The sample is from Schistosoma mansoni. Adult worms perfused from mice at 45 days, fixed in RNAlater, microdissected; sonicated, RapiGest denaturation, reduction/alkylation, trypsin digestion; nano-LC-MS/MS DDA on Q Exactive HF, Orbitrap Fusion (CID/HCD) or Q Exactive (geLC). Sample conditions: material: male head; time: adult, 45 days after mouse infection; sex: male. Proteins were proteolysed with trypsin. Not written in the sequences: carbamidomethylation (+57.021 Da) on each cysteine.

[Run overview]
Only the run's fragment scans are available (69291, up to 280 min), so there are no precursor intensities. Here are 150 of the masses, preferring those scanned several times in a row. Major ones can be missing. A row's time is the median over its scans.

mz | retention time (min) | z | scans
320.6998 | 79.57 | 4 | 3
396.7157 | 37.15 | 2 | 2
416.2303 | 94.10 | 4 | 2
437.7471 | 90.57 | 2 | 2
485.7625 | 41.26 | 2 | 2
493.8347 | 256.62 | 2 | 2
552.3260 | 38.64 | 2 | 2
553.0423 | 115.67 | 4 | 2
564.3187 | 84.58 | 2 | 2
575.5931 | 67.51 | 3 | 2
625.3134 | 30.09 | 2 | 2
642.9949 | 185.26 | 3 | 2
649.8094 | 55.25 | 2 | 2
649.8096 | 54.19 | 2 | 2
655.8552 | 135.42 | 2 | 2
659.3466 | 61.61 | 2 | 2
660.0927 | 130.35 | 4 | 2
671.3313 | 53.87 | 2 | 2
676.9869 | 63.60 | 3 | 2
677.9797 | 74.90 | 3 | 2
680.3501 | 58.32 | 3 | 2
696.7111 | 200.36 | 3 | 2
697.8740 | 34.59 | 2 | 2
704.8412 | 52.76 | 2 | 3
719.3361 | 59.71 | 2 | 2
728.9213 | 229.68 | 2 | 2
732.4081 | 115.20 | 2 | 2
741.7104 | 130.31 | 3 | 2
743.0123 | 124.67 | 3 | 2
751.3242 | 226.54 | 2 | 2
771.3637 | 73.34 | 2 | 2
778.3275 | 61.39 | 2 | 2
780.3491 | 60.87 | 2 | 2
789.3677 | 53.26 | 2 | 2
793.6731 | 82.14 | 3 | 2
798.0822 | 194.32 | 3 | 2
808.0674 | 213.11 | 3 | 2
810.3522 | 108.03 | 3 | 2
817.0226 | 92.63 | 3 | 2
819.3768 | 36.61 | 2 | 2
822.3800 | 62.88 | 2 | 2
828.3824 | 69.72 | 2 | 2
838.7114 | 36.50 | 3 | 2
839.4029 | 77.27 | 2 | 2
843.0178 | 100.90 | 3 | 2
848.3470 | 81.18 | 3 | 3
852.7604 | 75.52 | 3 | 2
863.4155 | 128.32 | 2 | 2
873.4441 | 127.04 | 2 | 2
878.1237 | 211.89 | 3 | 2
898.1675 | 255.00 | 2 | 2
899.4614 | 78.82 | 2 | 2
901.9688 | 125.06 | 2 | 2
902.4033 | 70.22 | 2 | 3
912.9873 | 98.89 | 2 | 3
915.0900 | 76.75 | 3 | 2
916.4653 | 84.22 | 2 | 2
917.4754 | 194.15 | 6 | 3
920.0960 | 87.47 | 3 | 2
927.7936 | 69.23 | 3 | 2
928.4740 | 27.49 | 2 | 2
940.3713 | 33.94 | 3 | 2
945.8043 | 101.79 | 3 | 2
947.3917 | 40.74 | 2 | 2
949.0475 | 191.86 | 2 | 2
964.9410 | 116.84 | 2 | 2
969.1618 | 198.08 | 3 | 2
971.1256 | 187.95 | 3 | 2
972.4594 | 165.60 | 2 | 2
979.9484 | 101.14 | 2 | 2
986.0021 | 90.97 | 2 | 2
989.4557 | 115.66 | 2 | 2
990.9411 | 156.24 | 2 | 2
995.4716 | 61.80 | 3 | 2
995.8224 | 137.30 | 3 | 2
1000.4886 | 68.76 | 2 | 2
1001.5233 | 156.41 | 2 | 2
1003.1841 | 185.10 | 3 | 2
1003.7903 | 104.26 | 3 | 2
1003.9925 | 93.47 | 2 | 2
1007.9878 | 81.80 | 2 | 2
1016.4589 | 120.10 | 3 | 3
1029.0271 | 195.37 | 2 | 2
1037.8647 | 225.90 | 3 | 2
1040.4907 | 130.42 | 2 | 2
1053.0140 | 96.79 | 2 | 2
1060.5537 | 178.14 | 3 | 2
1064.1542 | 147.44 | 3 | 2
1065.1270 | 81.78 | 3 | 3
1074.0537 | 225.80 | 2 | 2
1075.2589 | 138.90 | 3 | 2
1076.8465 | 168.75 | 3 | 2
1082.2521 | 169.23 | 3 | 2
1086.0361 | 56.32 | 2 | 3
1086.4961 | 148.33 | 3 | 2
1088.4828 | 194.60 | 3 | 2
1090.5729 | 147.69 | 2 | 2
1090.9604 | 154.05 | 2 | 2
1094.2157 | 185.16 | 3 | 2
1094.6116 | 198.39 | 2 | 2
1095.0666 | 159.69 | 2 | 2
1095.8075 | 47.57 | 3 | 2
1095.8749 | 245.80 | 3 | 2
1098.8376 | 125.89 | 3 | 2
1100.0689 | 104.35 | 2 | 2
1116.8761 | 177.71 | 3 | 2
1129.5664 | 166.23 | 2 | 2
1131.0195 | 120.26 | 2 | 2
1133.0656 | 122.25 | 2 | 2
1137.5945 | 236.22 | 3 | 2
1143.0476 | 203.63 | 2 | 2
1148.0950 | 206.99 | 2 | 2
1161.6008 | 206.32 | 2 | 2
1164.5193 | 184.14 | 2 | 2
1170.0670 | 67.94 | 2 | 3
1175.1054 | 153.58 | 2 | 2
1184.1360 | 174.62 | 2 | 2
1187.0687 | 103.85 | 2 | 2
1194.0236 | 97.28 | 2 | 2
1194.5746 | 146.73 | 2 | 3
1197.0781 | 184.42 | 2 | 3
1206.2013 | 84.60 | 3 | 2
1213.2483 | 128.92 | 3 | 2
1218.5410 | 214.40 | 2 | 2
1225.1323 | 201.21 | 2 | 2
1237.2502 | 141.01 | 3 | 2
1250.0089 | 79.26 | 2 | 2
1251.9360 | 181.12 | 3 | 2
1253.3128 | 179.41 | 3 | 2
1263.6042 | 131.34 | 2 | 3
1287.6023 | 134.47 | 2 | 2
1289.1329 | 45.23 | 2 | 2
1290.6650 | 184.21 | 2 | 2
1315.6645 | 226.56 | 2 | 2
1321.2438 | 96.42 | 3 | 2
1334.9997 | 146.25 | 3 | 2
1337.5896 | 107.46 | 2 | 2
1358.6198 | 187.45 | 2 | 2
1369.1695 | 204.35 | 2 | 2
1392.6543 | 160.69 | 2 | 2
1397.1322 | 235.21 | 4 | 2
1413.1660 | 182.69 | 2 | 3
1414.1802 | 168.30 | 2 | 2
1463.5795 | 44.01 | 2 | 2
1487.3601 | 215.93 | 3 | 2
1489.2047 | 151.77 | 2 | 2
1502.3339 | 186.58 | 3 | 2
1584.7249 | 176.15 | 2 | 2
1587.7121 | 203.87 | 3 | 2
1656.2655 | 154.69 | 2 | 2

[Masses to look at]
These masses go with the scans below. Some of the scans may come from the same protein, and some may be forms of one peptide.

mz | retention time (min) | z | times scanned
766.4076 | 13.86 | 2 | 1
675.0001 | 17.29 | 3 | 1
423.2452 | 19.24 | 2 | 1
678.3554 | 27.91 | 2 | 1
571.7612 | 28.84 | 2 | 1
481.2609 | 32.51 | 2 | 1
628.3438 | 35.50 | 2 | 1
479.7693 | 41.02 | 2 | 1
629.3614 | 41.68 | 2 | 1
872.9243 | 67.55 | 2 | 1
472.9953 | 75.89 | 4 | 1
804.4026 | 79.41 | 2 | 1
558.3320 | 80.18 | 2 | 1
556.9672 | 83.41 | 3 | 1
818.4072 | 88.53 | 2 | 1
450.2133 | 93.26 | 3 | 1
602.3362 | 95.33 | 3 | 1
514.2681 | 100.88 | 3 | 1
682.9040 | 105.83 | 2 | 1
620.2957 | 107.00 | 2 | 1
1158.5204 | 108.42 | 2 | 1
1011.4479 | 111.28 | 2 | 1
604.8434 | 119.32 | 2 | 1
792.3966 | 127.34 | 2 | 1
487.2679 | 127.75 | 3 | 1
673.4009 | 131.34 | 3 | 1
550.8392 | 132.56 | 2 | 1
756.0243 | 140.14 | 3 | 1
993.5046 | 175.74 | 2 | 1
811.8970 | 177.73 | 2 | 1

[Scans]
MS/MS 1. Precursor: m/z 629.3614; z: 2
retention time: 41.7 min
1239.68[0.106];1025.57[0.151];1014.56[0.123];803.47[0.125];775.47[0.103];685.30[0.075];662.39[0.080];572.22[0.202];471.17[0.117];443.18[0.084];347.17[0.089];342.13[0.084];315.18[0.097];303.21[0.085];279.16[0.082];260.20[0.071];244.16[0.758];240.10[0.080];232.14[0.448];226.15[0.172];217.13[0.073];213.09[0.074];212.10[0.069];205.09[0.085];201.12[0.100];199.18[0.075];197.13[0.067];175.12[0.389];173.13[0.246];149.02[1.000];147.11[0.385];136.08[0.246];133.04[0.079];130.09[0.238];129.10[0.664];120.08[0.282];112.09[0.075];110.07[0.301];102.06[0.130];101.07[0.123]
Best match: WHRPIIPNPK (confidence 90%)
Ions assigned:
147.11 → y1
244.16 → y2
803.47 → b6
1014.56 → b8
129.10 → y1-H2O
130.09 → y1-NH3
226.15 → y2-H2O
775.47 → a6
110.07 → Imm-H
112.09 → Imm-R-NH3

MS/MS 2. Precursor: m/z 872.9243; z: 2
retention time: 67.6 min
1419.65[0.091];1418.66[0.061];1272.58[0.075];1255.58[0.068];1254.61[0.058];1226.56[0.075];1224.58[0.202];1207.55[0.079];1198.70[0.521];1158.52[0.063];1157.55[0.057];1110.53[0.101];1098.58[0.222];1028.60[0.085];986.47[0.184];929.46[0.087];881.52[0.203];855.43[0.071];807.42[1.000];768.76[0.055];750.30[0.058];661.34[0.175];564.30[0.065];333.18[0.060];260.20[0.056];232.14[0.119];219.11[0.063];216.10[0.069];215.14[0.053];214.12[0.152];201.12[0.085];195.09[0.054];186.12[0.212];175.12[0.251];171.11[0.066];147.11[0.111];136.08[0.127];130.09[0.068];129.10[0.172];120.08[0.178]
Best match: NVIGHNTSDPYCVIR (confidence 90%)
Ions assigned:
175.12 → y1
807.42 → y6
1110.53 → y9
1224.58 → y10
1418.66 → y12
214.12 → b2
1207.55 → y10-NH3
186.12 → a2
136.08 → Imm-Y

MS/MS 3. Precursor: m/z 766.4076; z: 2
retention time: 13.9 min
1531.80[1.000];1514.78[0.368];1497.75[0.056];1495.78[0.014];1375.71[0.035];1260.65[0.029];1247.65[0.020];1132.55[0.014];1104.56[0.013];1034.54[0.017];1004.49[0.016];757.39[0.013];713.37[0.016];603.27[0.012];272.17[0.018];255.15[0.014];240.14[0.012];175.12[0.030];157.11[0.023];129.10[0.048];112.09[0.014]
Best match: RQNVSQYQQKPR (confidence 90%)
Ions assigned:
175.12 → y1
272.17 → y2
1034.54 → y8
1247.65 → y10
1375.71 → y11
713.37 → b6
1004.49 → b8
1132.55 → b9
1260.65 → b10
157.11 → y1-H2O
255.15 → y2-NH3
1104.56 → a9
1531.80 → parent
112.09 → Imm-R-NH3

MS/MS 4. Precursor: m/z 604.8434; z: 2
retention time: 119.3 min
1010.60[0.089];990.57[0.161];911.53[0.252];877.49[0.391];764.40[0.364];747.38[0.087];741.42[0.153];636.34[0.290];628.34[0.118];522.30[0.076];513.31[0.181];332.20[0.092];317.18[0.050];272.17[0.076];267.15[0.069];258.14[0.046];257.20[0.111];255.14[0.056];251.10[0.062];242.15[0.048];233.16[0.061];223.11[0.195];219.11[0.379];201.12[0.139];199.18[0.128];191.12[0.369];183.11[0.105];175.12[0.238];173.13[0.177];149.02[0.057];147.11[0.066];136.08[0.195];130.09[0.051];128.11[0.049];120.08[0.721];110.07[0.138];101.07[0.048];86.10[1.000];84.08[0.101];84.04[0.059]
Best match: AFIIQNFTVR (confidence 99%)
Ions assigned:
175.12 → y1
522.30 → y4
636.34 → y5
764.40 → y6
877.49 → y7
990.57 → y8
219.11 → b2
332.20 → b3
747.38 → y6-NH3
191.12 → a2
173.13 → internal TV-CO
183.11 → internal TV-H2O
201.12 → internal TV
242.15 → internal IQ
84.04 → Imm-Q-NH3
86.10 → Imm-L/I
101.07 → Imm-Q
120.08 → Imm-F

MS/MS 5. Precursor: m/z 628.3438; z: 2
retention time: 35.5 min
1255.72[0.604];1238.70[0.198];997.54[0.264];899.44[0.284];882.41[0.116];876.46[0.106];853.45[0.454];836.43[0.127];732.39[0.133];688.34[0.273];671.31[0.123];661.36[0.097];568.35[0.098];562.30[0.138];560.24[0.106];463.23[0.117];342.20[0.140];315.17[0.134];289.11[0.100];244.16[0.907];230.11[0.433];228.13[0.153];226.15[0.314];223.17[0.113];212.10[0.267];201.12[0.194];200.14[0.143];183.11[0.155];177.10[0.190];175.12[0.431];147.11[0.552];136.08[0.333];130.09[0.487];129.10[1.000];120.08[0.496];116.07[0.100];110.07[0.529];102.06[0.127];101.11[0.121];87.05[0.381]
Best match: KPSFNNPNIPK (confidence 99%)
Ions assigned:
147.11 → y1
244.16 → y2
568.35 → y5
226.15 → b2
688.34 → b6
899.44 → b8
129.10 → y1-H2O
130.09 → y1-NH3
671.31 → b6-NH3
882.41 → b8-NH3
101.11 → a1
560.24 → internal PSFNN
120.08 → Imm-F

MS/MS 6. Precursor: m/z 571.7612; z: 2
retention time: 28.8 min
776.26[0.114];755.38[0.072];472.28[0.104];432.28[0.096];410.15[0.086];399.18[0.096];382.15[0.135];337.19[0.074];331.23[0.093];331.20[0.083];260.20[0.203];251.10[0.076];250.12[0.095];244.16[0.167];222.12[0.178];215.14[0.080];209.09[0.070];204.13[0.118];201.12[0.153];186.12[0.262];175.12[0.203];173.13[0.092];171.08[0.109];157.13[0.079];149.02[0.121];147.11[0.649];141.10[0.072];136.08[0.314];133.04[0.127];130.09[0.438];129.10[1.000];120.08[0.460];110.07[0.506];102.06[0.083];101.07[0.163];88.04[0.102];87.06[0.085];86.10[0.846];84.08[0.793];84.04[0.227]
Best match: QSGDCYTALK (confidence 99%)
Ions assigned:
147.11 → y1
260.20 → y2
331.23 → y3
432.28 → y4
755.38 → y6
129.10 → y1-H2O
130.09 → y1-NH3
101.07 → a1
84.04 → Imm-Q-NH3
84.08 → Imm-K-NH3
86.10 → Imm-L/I
88.04 → Imm-D
133.04 → Imm-C(cam)
136.08 → Imm-Y

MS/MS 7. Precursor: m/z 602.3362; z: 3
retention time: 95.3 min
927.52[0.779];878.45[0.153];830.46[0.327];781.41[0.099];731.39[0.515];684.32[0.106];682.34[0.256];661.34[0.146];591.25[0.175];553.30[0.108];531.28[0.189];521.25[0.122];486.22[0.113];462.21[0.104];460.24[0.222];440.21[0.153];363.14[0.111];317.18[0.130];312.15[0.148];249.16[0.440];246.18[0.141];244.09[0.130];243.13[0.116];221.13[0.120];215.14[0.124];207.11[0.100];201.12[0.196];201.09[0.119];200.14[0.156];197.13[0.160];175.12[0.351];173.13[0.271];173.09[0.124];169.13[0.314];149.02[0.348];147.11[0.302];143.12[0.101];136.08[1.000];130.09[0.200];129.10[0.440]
Best match: not identified

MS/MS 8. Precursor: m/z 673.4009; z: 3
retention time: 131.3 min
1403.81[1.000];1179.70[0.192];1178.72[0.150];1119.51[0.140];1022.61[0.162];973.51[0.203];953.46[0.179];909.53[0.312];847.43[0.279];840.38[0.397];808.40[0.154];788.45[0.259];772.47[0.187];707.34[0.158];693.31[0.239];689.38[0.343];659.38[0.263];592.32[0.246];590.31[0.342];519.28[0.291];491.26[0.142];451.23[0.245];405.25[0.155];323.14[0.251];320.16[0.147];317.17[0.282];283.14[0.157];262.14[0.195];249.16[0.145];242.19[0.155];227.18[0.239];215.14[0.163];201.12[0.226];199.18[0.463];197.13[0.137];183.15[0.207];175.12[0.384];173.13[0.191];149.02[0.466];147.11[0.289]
Best match: LKYPLPQGVLHINIISGR (confidence 99%)
Ions assigned:
175.12 → y1
659.38 → y6
772.47 → y7
909.53 → y8
1022.61 → y9
1178.72 → y11
1403.81 → y13
242.19 → b2
405.25 → b3
283.14 → internal PQG

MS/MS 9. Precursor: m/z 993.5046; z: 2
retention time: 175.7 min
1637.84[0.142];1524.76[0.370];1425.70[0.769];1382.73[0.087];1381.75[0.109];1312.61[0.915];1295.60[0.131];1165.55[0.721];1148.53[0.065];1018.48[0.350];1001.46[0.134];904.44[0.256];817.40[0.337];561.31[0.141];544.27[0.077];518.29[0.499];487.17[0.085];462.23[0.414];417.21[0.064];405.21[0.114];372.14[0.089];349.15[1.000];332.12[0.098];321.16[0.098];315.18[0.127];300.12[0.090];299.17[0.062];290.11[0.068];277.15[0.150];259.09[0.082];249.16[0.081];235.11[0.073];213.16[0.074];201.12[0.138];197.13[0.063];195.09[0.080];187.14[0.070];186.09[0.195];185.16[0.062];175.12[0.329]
Best match: NAYLVLFFNSPSDITER (confidence 99%)
Ions assigned:
175.12 → y1
405.21 → y3
518.29 → y4
817.40 → y7
904.44 → y8
1018.48 → y9
1165.55 → y10
1312.61 → y11
1425.70 → y12
1524.76 → y13
1637.84 → y14
186.09 → b2
349.15 → b3
462.23 → b4
561.31 → b5
1001.46 → y9-NH3
332.12 → b3-NH3
544.27 → b5-NH3
321.16 → a3
185.16 → internal LV-CO
213.16 → internal LV
235.11 → internal AY
249.16 → internal YL-CO
277.15 → internal YL
300.12 → internal PSD

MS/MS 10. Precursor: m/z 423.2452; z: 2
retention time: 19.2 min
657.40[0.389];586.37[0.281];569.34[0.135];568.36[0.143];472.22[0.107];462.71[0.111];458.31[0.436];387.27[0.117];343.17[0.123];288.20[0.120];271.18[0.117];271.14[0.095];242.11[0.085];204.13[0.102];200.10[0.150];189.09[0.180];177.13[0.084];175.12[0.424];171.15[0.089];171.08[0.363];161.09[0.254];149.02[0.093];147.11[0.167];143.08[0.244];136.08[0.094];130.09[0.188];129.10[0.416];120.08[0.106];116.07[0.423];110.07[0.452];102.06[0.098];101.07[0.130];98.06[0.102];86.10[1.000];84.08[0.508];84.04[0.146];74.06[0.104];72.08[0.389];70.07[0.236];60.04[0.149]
Best match: STAQAVLR (confidence 99%)
Ions assigned:
175.12 → y1
288.20 → y2
387.27 → y3
458.31 → y4
586.37 → y5
657.40 → y6
189.09 → b2
271.18 → y2-NH3
569.34 → y5-NH3
171.08 → b2-H2O
242.11 → b3-H2O
60.04 → a1
161.09 → a2
200.10 → internal AQ
271.14 → internal AQA
72.08 → Imm-V
74.06 → Imm-T
84.04 → Imm-Q-NH3
86.10 → Imm-L/I
101.07 → Imm-Q

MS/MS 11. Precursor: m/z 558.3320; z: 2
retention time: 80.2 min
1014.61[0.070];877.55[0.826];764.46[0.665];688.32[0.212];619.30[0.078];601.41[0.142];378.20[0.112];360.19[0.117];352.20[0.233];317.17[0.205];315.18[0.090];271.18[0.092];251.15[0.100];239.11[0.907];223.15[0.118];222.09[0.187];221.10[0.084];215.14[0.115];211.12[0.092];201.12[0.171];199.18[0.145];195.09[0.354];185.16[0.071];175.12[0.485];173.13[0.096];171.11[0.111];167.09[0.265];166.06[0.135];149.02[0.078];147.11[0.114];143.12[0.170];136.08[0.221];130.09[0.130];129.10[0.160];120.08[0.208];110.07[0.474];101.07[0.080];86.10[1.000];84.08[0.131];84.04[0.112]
Best match: THLYTLVLR (confidence 99%)
Ions assigned:
175.12 → y1
764.46 → y6
877.55 → y7
1014.61 → y8
239.11 → b2
352.20 → b3
271.18 → y2-NH3
221.10 → b2-H2O
211.12 → a2
215.14 → internal TL
223.15 → internal HL-CO
251.15 → internal HL
360.19 → internal LYT-H2O
378.20 → internal LYT
86.10 → Imm-L/I
110.07 → Imm-H
136.08 → Imm-Y

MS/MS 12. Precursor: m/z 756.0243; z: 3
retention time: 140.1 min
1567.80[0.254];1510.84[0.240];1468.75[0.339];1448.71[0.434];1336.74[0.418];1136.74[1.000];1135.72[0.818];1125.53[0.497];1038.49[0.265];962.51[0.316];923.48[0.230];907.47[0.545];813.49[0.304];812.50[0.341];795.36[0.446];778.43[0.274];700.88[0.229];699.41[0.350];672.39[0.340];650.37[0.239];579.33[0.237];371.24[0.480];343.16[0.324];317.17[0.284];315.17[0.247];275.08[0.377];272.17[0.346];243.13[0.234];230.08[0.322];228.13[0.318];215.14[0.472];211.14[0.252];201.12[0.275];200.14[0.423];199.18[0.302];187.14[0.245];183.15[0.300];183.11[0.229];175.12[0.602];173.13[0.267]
Best match: LSNHEVDFAQSMEQALQYR (confidence 99%)
Ions assigned:
175.12 → y1
579.33 → y4
650.37 → y5
778.43 → y6
907.47 → y7
1038.49 → y8
1125.53 → y9
201.12 → b2
315.17 → b3
795.36 → b7
317.17 → y5-NH3²⁺
183.11 → b2-H2O
173.13 → a2

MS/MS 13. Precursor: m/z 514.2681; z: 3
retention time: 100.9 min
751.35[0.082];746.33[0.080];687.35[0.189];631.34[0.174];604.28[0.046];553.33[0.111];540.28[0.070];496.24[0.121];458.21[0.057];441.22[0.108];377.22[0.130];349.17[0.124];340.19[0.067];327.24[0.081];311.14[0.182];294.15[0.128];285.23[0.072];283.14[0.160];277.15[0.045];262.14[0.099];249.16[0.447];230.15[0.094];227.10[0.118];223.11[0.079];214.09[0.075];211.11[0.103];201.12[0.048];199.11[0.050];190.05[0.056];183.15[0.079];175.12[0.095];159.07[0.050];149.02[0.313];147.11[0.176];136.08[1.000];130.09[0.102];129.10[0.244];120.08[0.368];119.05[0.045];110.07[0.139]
Best match: KVVPELESYFSDK (confidence 99%)
Ions assigned:
147.11 → y1
262.14 → y2
349.17 → y3
496.24 → y4
746.33 → y6
327.24 → b3
553.33 → b5
129.10 → y1-H2O
130.09 → y1-NH3
340.19 → internal PEL
120.08 → Imm-F
136.08 → Imm-Y

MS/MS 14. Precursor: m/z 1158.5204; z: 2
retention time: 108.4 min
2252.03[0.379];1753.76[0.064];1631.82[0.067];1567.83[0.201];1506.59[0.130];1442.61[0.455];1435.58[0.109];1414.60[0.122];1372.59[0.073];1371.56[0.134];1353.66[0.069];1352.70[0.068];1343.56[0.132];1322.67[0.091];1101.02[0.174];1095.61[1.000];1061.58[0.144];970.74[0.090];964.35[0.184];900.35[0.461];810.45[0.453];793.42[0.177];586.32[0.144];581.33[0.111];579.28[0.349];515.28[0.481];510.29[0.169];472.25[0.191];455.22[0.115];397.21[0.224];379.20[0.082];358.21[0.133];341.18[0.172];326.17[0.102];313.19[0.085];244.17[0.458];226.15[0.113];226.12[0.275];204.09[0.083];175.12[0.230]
Best match: DWDREM(+15.99)DGEWVAPQINNPK (confidence 90%)
Ions assigned:
244.17 → y2
358.21 → y3
472.25 → y4
810.45 → y7
1352.70 → y12
1101.02 → y18²⁺
964.35 → b7
1435.58 → b11
1506.59 → b12
226.15 → y2-H2O
341.18 → y3-NH3
455.22 → y4-NH3
793.42 → y7-NH3
900.35 → b7-CH4SO
1371.56 → b11-CH4SO
1442.61 → b12-CH4SO

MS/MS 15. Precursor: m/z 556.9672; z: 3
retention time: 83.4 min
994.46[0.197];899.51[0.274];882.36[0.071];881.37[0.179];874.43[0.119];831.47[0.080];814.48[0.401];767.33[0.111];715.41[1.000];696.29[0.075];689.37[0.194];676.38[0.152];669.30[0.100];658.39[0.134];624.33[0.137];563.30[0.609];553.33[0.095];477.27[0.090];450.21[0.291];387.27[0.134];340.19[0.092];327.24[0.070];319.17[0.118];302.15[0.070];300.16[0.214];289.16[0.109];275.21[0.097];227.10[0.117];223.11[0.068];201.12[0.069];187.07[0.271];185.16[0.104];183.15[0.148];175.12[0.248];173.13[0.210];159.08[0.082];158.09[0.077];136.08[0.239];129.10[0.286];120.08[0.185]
Compared with scan 13, this peptide measures about 128.10 Da heavier. Shared peaks include that scan's b3 and b5. Moved by the same mass: that scan's y1 to 275.21 (y2 here), y3 to 477.27 (y4 here), y4 to 624.33 (y5 here), y6 to 874.43 (y7 here).
Best match: KVVPELESYFSDKK (confidence 90%)
Ions assigned:
275.21 → y2
477.27 → y4
624.33 → y5
874.43 → y7
327.24 → b3
553.33 → b5
129.10 → y1-H2O
120.08 → Imm-F
136.08 → Imm-Y
Likely also present: SIEDHNANLIIMGSR [z=3] - y1 175.12, b2 201.12, y3 319.17, y4 450.21, y5 563.30, y6 676.38, b6 696.29, b7 767.33, b8 881.37, b9 994.46

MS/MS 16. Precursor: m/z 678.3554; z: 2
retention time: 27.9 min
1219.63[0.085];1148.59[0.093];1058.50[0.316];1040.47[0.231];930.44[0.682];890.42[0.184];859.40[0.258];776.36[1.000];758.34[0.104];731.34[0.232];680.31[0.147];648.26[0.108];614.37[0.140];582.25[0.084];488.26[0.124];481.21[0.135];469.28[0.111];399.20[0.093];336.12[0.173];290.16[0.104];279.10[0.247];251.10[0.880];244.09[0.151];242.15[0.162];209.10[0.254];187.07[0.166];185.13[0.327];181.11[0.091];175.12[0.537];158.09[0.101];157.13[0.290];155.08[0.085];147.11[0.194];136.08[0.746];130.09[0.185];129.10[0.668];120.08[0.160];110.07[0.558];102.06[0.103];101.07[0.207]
Best match: ALIQAQNENAQR (confidence 99%)
Ions assigned:
175.12 → y1
488.26 → y4
731.34 → y6
859.40 → y7
930.44 → y8
1058.50 → y9
185.13 → b2
158.09 → y1-NH3
157.13 → a2
101.07 → Imm-Q
102.06 → Imm-E

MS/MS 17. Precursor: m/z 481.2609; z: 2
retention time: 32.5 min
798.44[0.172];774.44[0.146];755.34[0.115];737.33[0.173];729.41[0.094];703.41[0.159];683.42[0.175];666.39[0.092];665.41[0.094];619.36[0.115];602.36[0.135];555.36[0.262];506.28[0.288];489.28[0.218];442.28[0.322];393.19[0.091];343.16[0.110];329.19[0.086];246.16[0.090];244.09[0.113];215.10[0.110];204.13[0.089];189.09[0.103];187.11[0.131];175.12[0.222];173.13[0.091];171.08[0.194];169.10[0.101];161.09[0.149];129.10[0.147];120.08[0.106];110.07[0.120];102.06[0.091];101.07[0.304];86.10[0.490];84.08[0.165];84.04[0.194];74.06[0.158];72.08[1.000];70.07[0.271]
Best match: VDQIIM(+15.99)AR (confidence 90%)
Ions assigned:
175.12 → y1
246.16 → y2
393.19 → y3
506.28 → y4
619.36 → y5
215.10 → b2
343.16 → b3
329.19 → y3-CH4SO
442.28 → y4-CH4SO
555.36 → y5-CH4SO
683.42 → y6-CH4SO
798.44 → y7-CH4SO
187.11 → a2
72.08 → Imm-V
84.04 → Imm-Q-NH3
86.10 → Imm-L/I
101.07 → Imm-Q

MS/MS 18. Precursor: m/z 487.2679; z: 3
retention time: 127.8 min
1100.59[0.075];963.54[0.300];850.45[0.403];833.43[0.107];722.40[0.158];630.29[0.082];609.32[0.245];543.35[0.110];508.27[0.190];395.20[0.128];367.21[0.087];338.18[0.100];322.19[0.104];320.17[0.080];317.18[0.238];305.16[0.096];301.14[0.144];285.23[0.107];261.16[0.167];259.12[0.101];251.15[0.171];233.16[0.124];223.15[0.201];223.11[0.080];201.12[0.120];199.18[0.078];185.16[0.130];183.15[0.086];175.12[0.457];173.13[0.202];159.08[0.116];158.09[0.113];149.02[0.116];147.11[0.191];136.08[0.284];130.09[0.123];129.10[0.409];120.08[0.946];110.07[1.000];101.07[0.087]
Best match: TGSLHIQLTWFR picked at isotope +1 (confidence 99%)
Ions assigned:
175.12 → y1
322.19 → y2
508.27 → y3
609.32 → y4
305.16 → y4²⁺
722.40 → y5
850.45 → y6
963.54 → y7
1100.59 → y8
159.08 → b2
158.09 → y1-NH3
833.43 → y6-NH3
173.13 → internal SL-CO
201.12 → internal SL
223.15 → internal LH-CO
251.15 → internal LH
320.17 → internal SLH-H2O
338.18 → internal SLH
395.20 → internal GSLH
101.07 → Imm-Q
110.07 → Imm-H
120.08 → Imm-F

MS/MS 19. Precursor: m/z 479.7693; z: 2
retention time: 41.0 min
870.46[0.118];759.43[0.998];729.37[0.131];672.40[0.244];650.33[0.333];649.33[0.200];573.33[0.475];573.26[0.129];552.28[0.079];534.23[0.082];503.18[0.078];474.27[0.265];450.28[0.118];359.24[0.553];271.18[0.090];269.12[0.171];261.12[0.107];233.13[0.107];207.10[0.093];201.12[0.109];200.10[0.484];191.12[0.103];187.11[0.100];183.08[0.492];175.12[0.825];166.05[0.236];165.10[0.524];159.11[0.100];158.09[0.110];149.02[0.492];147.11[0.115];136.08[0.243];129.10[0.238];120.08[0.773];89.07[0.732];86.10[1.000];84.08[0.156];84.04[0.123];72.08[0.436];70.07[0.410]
Best match: AQSVVDAIR (confidence 99%)
Ions assigned:
175.12 → y1
359.24 → y3
474.27 → y4
573.33 → y5
672.40 → y6
759.43 → y7
200.10 → b2
158.09 → y1-NH3
271.18 → y2-NH3
870.46 → y8-NH3
183.08 → b2-NH3
269.12 → b3-H2O
159.11 → internal SV-CO
187.11 → internal SV
72.08 → Imm-V
84.04 → Imm-Q-NH3
86.10 → Imm-L/I

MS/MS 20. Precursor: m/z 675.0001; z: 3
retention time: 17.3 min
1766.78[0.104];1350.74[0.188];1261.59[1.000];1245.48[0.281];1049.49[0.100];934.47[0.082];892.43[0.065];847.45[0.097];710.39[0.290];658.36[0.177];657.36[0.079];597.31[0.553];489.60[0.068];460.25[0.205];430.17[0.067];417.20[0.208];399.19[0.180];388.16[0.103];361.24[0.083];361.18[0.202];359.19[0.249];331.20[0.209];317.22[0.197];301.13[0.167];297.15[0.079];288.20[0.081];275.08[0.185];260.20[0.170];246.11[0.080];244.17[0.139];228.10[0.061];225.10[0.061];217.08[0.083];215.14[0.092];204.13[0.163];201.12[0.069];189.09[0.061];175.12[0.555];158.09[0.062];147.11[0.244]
Best match: KKTDTSTPDDSHLHVGER (confidence 99%)
Ions assigned:
175.12 → y1
361.18 → y3
460.25 → y4
597.31 → y5
710.39 → y6
847.45 → y7
934.47 → y8
1261.59 → y11
1766.78 → y16
158.09 → y1-NH3
189.09 → internal TS
217.08 → internal TD
225.10 → internal SH

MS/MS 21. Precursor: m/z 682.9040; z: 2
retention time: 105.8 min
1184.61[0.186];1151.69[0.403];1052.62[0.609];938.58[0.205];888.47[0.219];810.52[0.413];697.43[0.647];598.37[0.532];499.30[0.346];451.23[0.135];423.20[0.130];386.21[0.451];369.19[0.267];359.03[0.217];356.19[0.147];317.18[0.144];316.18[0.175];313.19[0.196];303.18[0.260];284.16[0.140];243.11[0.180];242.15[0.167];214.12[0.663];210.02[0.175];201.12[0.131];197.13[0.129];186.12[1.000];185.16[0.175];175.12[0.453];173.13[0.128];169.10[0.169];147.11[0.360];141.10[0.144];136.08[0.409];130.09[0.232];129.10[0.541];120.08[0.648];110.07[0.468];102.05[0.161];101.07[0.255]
Best match: NVVNQLVVLPNR (confidence 99%)
Ions assigned:
175.12 → y1
386.21 → y3
499.30 → y4
598.37 → y5
697.43 → y6
810.52 → y7
938.58 → y8
1052.62 → y9
1151.69 → y10
214.12 → b2
313.19 → b3
369.19 → y3-NH3
186.12 → a2
242.15 → internal QL
243.11 → internal NQ
356.19 → internal NQL
101.07 → Imm-Q

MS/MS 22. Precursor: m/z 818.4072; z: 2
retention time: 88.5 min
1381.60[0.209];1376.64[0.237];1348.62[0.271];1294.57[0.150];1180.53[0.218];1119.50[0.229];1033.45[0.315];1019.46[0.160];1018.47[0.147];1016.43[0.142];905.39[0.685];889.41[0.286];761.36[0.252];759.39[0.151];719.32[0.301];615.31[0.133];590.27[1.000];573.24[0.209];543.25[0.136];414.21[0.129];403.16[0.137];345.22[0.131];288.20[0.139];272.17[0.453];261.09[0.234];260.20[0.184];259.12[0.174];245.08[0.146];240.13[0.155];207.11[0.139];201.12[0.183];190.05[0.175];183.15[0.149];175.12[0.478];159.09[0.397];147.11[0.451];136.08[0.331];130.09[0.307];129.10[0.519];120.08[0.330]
Best match: RAADEFAQETWAIK (confidence 99%)
Ions assigned:
147.11 → y1
260.20 → y2
414.21 → b4
543.25 → b5
761.36 → b7
889.41 → b8
1018.47 → b9
1119.50 → b10
1376.64 → b12
129.10 → y1-H2O
130.09 → y1-NH3
1348.62 → a12
120.08 → Imm-F
159.09 → Imm-W

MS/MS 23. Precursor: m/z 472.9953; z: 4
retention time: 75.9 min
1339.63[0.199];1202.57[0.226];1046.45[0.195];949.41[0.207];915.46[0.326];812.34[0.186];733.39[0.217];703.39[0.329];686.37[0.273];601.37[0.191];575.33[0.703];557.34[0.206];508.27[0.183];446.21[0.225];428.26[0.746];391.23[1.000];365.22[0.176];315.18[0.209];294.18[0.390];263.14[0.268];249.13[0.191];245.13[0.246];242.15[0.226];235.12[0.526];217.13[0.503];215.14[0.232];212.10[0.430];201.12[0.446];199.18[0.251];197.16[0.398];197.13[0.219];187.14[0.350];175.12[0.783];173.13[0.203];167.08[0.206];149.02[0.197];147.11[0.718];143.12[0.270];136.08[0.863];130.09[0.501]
Best match: KIPNPHYFEEKDPFK (confidence 90%)
Ions assigned:
147.11 → y1
294.18 → y2
391.23 → y3
1202.57 → y9
1339.63 → y10
130.09 → y1-NH3
446.21 → internal PNPH
136.08 → Imm-Y

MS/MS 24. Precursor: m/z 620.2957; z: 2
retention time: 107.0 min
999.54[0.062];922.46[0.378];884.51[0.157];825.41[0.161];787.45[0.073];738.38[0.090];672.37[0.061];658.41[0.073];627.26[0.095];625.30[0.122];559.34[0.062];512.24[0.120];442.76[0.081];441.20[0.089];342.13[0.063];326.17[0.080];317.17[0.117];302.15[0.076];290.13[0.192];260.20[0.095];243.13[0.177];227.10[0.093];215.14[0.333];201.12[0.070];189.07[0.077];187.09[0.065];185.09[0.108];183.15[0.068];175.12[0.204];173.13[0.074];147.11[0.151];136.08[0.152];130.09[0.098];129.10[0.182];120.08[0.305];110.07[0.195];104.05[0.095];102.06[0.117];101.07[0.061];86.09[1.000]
Best match: MWPSISEYAR (confidence 99%)
Ions assigned:
175.12 → y1
625.30 → y5
738.38 → y6
825.41 → y7
922.46 → y8
290.13 → a2
102.06 → Imm-E
104.05 → Imm-M
136.08 → Imm-Y

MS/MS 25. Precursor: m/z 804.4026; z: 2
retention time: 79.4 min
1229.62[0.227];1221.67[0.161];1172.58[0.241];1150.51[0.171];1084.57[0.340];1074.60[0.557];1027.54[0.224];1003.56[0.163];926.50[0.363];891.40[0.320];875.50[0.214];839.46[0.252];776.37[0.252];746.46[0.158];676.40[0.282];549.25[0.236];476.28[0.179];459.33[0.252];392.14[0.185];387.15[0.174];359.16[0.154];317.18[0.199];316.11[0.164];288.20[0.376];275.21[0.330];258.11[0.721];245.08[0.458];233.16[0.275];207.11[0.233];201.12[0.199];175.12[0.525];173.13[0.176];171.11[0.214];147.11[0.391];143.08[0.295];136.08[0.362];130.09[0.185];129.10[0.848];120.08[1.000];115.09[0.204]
Best match: AADEFAQETWAIKK (confidence 99%)
Ions assigned:
147.11 → y1
275.21 → y2
459.33 → y4
746.46 → y6
875.50 → y7
1003.56 → y8
1074.60 → y9
1221.67 → y10
143.08 → b2
258.11 → b3
387.15 → b4
129.10 → y1-H2O
130.09 → y1-NH3
115.09 → a2
316.11 → internal ADE
392.14 → internal DEF
120.08 → Imm-F

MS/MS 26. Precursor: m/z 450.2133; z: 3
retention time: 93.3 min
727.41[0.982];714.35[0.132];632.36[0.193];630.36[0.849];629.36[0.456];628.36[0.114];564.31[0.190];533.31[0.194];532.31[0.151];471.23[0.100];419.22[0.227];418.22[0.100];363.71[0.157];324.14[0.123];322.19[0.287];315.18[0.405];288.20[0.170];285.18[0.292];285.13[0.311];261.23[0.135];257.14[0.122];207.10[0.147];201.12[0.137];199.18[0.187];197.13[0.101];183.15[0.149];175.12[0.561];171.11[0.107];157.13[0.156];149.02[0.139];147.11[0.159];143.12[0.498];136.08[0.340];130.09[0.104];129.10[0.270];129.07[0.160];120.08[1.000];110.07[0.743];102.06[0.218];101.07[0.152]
Best match: unknown

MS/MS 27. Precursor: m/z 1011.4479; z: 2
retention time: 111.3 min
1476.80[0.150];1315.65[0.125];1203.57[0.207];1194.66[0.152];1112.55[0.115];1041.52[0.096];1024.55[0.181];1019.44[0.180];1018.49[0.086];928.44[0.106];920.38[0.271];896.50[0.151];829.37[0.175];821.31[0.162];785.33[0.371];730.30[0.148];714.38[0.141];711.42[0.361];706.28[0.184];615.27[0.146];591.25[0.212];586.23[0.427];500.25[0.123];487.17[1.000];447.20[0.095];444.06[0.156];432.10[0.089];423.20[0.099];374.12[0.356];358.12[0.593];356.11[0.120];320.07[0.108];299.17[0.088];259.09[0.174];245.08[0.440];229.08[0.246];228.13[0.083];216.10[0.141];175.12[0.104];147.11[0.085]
Best match: not identified

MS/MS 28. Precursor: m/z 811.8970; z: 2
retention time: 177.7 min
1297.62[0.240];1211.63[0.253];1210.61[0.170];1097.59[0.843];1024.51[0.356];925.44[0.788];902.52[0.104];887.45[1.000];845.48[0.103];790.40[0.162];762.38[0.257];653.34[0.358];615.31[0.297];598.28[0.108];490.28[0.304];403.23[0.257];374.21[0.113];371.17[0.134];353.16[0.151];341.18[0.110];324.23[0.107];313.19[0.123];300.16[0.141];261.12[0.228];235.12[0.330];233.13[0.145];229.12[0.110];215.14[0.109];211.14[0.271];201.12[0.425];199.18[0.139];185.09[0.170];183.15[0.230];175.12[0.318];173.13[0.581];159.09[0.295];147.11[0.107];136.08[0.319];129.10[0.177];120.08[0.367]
Best match: DLPSWVYFPDVER (confidence 99%)
Ions assigned:
175.12 → y1
403.23 → y3
615.31 → y5
762.38 → y6
925.44 → y7
1024.51 → y8
1297.62 → y10
229.12 → b2
598.28 → y5-NH3
201.12 → a2
353.16 → internal PSW-H2O
371.17 → internal PSW
120.08 → Imm-F
136.08 → Imm-Y
159.09 → Imm-W

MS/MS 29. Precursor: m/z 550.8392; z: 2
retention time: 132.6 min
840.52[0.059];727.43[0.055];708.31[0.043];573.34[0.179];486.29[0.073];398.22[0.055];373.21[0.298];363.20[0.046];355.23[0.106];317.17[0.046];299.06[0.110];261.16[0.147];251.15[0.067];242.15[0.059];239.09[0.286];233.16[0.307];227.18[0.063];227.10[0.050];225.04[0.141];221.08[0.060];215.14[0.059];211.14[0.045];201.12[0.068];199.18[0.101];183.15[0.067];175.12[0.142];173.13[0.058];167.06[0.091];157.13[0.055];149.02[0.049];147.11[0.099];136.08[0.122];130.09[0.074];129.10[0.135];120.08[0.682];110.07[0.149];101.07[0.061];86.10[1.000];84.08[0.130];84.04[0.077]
Best match: LFLIQLPEK (confidence 99%)
Ions assigned:
147.11 → y1
373.21 → y3
486.29 → y4
727.43 → y6
840.52 → y7
261.16 → b2
129.10 → y1-H2O
130.09 → y1-NH3
233.16 → a2
183.15 → internal LP-CO
199.18 → internal LI-CO
211.14 → internal LP
227.10 → internal PE
227.18 → internal LI
242.15 → internal IQ
355.23 → internal LIQ
84.04 → Imm-E-H2O
84.08 → Imm-K-NH3
86.10 → Imm-L/I
101.07 → Imm-Q
120.08 → Imm-F

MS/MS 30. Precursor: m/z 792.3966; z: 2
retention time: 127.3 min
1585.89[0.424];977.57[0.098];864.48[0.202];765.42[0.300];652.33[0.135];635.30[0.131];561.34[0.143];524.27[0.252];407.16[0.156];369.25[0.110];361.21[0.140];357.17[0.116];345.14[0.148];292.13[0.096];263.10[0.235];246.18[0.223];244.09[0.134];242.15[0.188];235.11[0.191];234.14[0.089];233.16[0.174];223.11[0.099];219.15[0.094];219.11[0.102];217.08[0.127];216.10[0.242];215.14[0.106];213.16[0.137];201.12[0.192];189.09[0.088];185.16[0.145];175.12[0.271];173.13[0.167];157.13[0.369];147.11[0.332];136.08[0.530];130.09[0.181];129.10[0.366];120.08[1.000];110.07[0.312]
Best match: FDTNELVIQYDVK (confidence 90%)
Ions assigned:
147.11 → y1
246.18 → y2
361.21 → y3
524.27 → y4
652.33 → y5
765.42 → y6
864.48 → y7
977.57 → y8
263.10 → b2
129.10 → y1-H2O
130.09 → y1-NH3
635.30 → y5-NH3
235.11 → a2
185.16 → internal LV-CO
189.09 → internal DT-CO
213.16 → internal LV
216.10 → internal TN
217.08 → internal DT
242.15 → internal IQ
244.09 → internal NE
292.13 → internal QY
345.14 → internal TNE
357.17 → internal NEL
407.16 → internal QYD
120.08 → Imm-F
136.08 → Imm-Y

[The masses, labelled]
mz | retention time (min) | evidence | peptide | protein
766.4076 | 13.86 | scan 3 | RQNVSQYQQKPR | Putative sperm nuclear basic protein PL-I isoform PLIb (A0A3Q0KTJ0)
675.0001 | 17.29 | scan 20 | KKTDTSTPDDSHLHVGER | SmIrV1 protein (Q04702)
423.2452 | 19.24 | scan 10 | STAQAVLR | Putative sperm nuclear basic protein PL-I isoform PLIb (A0A3Q0KTJ0)
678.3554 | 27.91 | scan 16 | ALIQAQNENAQR | Putative sperm nuclear basic protein PL-I isoform PLIb (A0A3Q0KTJ0)
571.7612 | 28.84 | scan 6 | QSGDCYTALK | Barrier-to-autointegration factor-like protein (G4V9G9)
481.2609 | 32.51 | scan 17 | VDQIIM(+15.99)AR | -
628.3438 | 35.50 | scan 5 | KPSFNNPNIPK | SmIrV1 protein (Q04702)
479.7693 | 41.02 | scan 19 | AQSVVDAIR | SmIrV1 protein (Q04702)
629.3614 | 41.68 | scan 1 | WHRPIIPNPK | SmIrV1 protein (Q04702)
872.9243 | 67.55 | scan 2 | NVIGHNTSDPYCVIR | C2 domain-containing protein (A0A5K4F3F5)
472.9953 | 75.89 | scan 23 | KIPNPHYFEEKDPFK | SmIrV1 protein (Q04702)
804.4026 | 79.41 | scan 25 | AADEFAQETWAIKK | SmIrV1 protein (Q04702)
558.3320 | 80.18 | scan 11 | THLYTLVLR | SmIrV1 protein (Q04702)
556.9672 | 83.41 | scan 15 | KVVPELESYFSDKK | SmIrV1 protein (Q04702)
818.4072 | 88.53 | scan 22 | RAADEFAQETWAIK | SmIrV1 protein (Q04702)
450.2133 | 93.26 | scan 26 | unknown | -
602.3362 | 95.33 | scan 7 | unknown | -
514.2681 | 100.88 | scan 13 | KVVPELESYFSDK | SmIrV1 protein (Q04702)
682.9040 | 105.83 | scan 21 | NVVNQLVVLPNR | C2 domain-containing protein (A0A5K4F3F5)
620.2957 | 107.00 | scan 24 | MWPSISEYAR | C2 domain-containing protein (A0A5K4F3F5)
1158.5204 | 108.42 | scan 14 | DWDREM(+15.99)DGEWVAPQINNPK | SmIrV1 protein (Q04702)
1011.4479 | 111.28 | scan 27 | unknown | -
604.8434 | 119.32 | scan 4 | AFIIQNFTVR | C2 domain-containing protein (A0A5K4F3F5)
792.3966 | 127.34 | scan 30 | FDTNELVIQYDVK | SmIrV1 protein (Q04702)
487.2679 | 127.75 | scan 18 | TGSLHIQLTWFR picked at isotope +1 | C2 domain-containing protein (A0A5K4F3F5)
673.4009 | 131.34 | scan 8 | LKYPLPQGVLHINIISGR | C2 domain-containing protein (A0A5K4F3F5)
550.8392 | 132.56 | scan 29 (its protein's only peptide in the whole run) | LFLIQLPEK | Cleavage and polyadenylation specificity factor subunit 5 (A0A5K4FBL2) (rests on one peptide)
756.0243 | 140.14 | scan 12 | LSNHEVDFAQSMEQALQYR | C2 domain-containing protein (A0A5K4F3F5)
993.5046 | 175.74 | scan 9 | NAYLVLFFNSPSDITER | SmIrV1 protein (Q04702)
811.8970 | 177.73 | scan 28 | DLPSWVYFPDVER | C2 domain-containing protein (A0A5K4F3F5)

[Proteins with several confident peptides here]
- Scans 1, 5, 9, 11, 13, 14, 15, 19, 20, 22, 23, 25 and 30: 13 peptides of SmIrV1 protein (Q04702). These scans cover residues 33-60, 119-131, 199-221, 319-337, 347-356, 379-393, 424-438, 448-456 and 498-515 of its 582 residues.
- Scans 2, 4, 8, 12, 18, 21, 24 and 28: 8 peptides of C2 domain-containing protein (A0A5K4F3F5). These scans cover residues 84-106, 117-126, 265-276, 290-307, 315-329 and 407-437 of its 796 residues.
- Scans 3, 10 and 16: 3 peptides of Putative sperm nuclear basic protein PL-I isoform PLIb (A0A3Q0KTJ0). These scans cover residues 42-53, 103-110 and 279-290 of its 322 residues.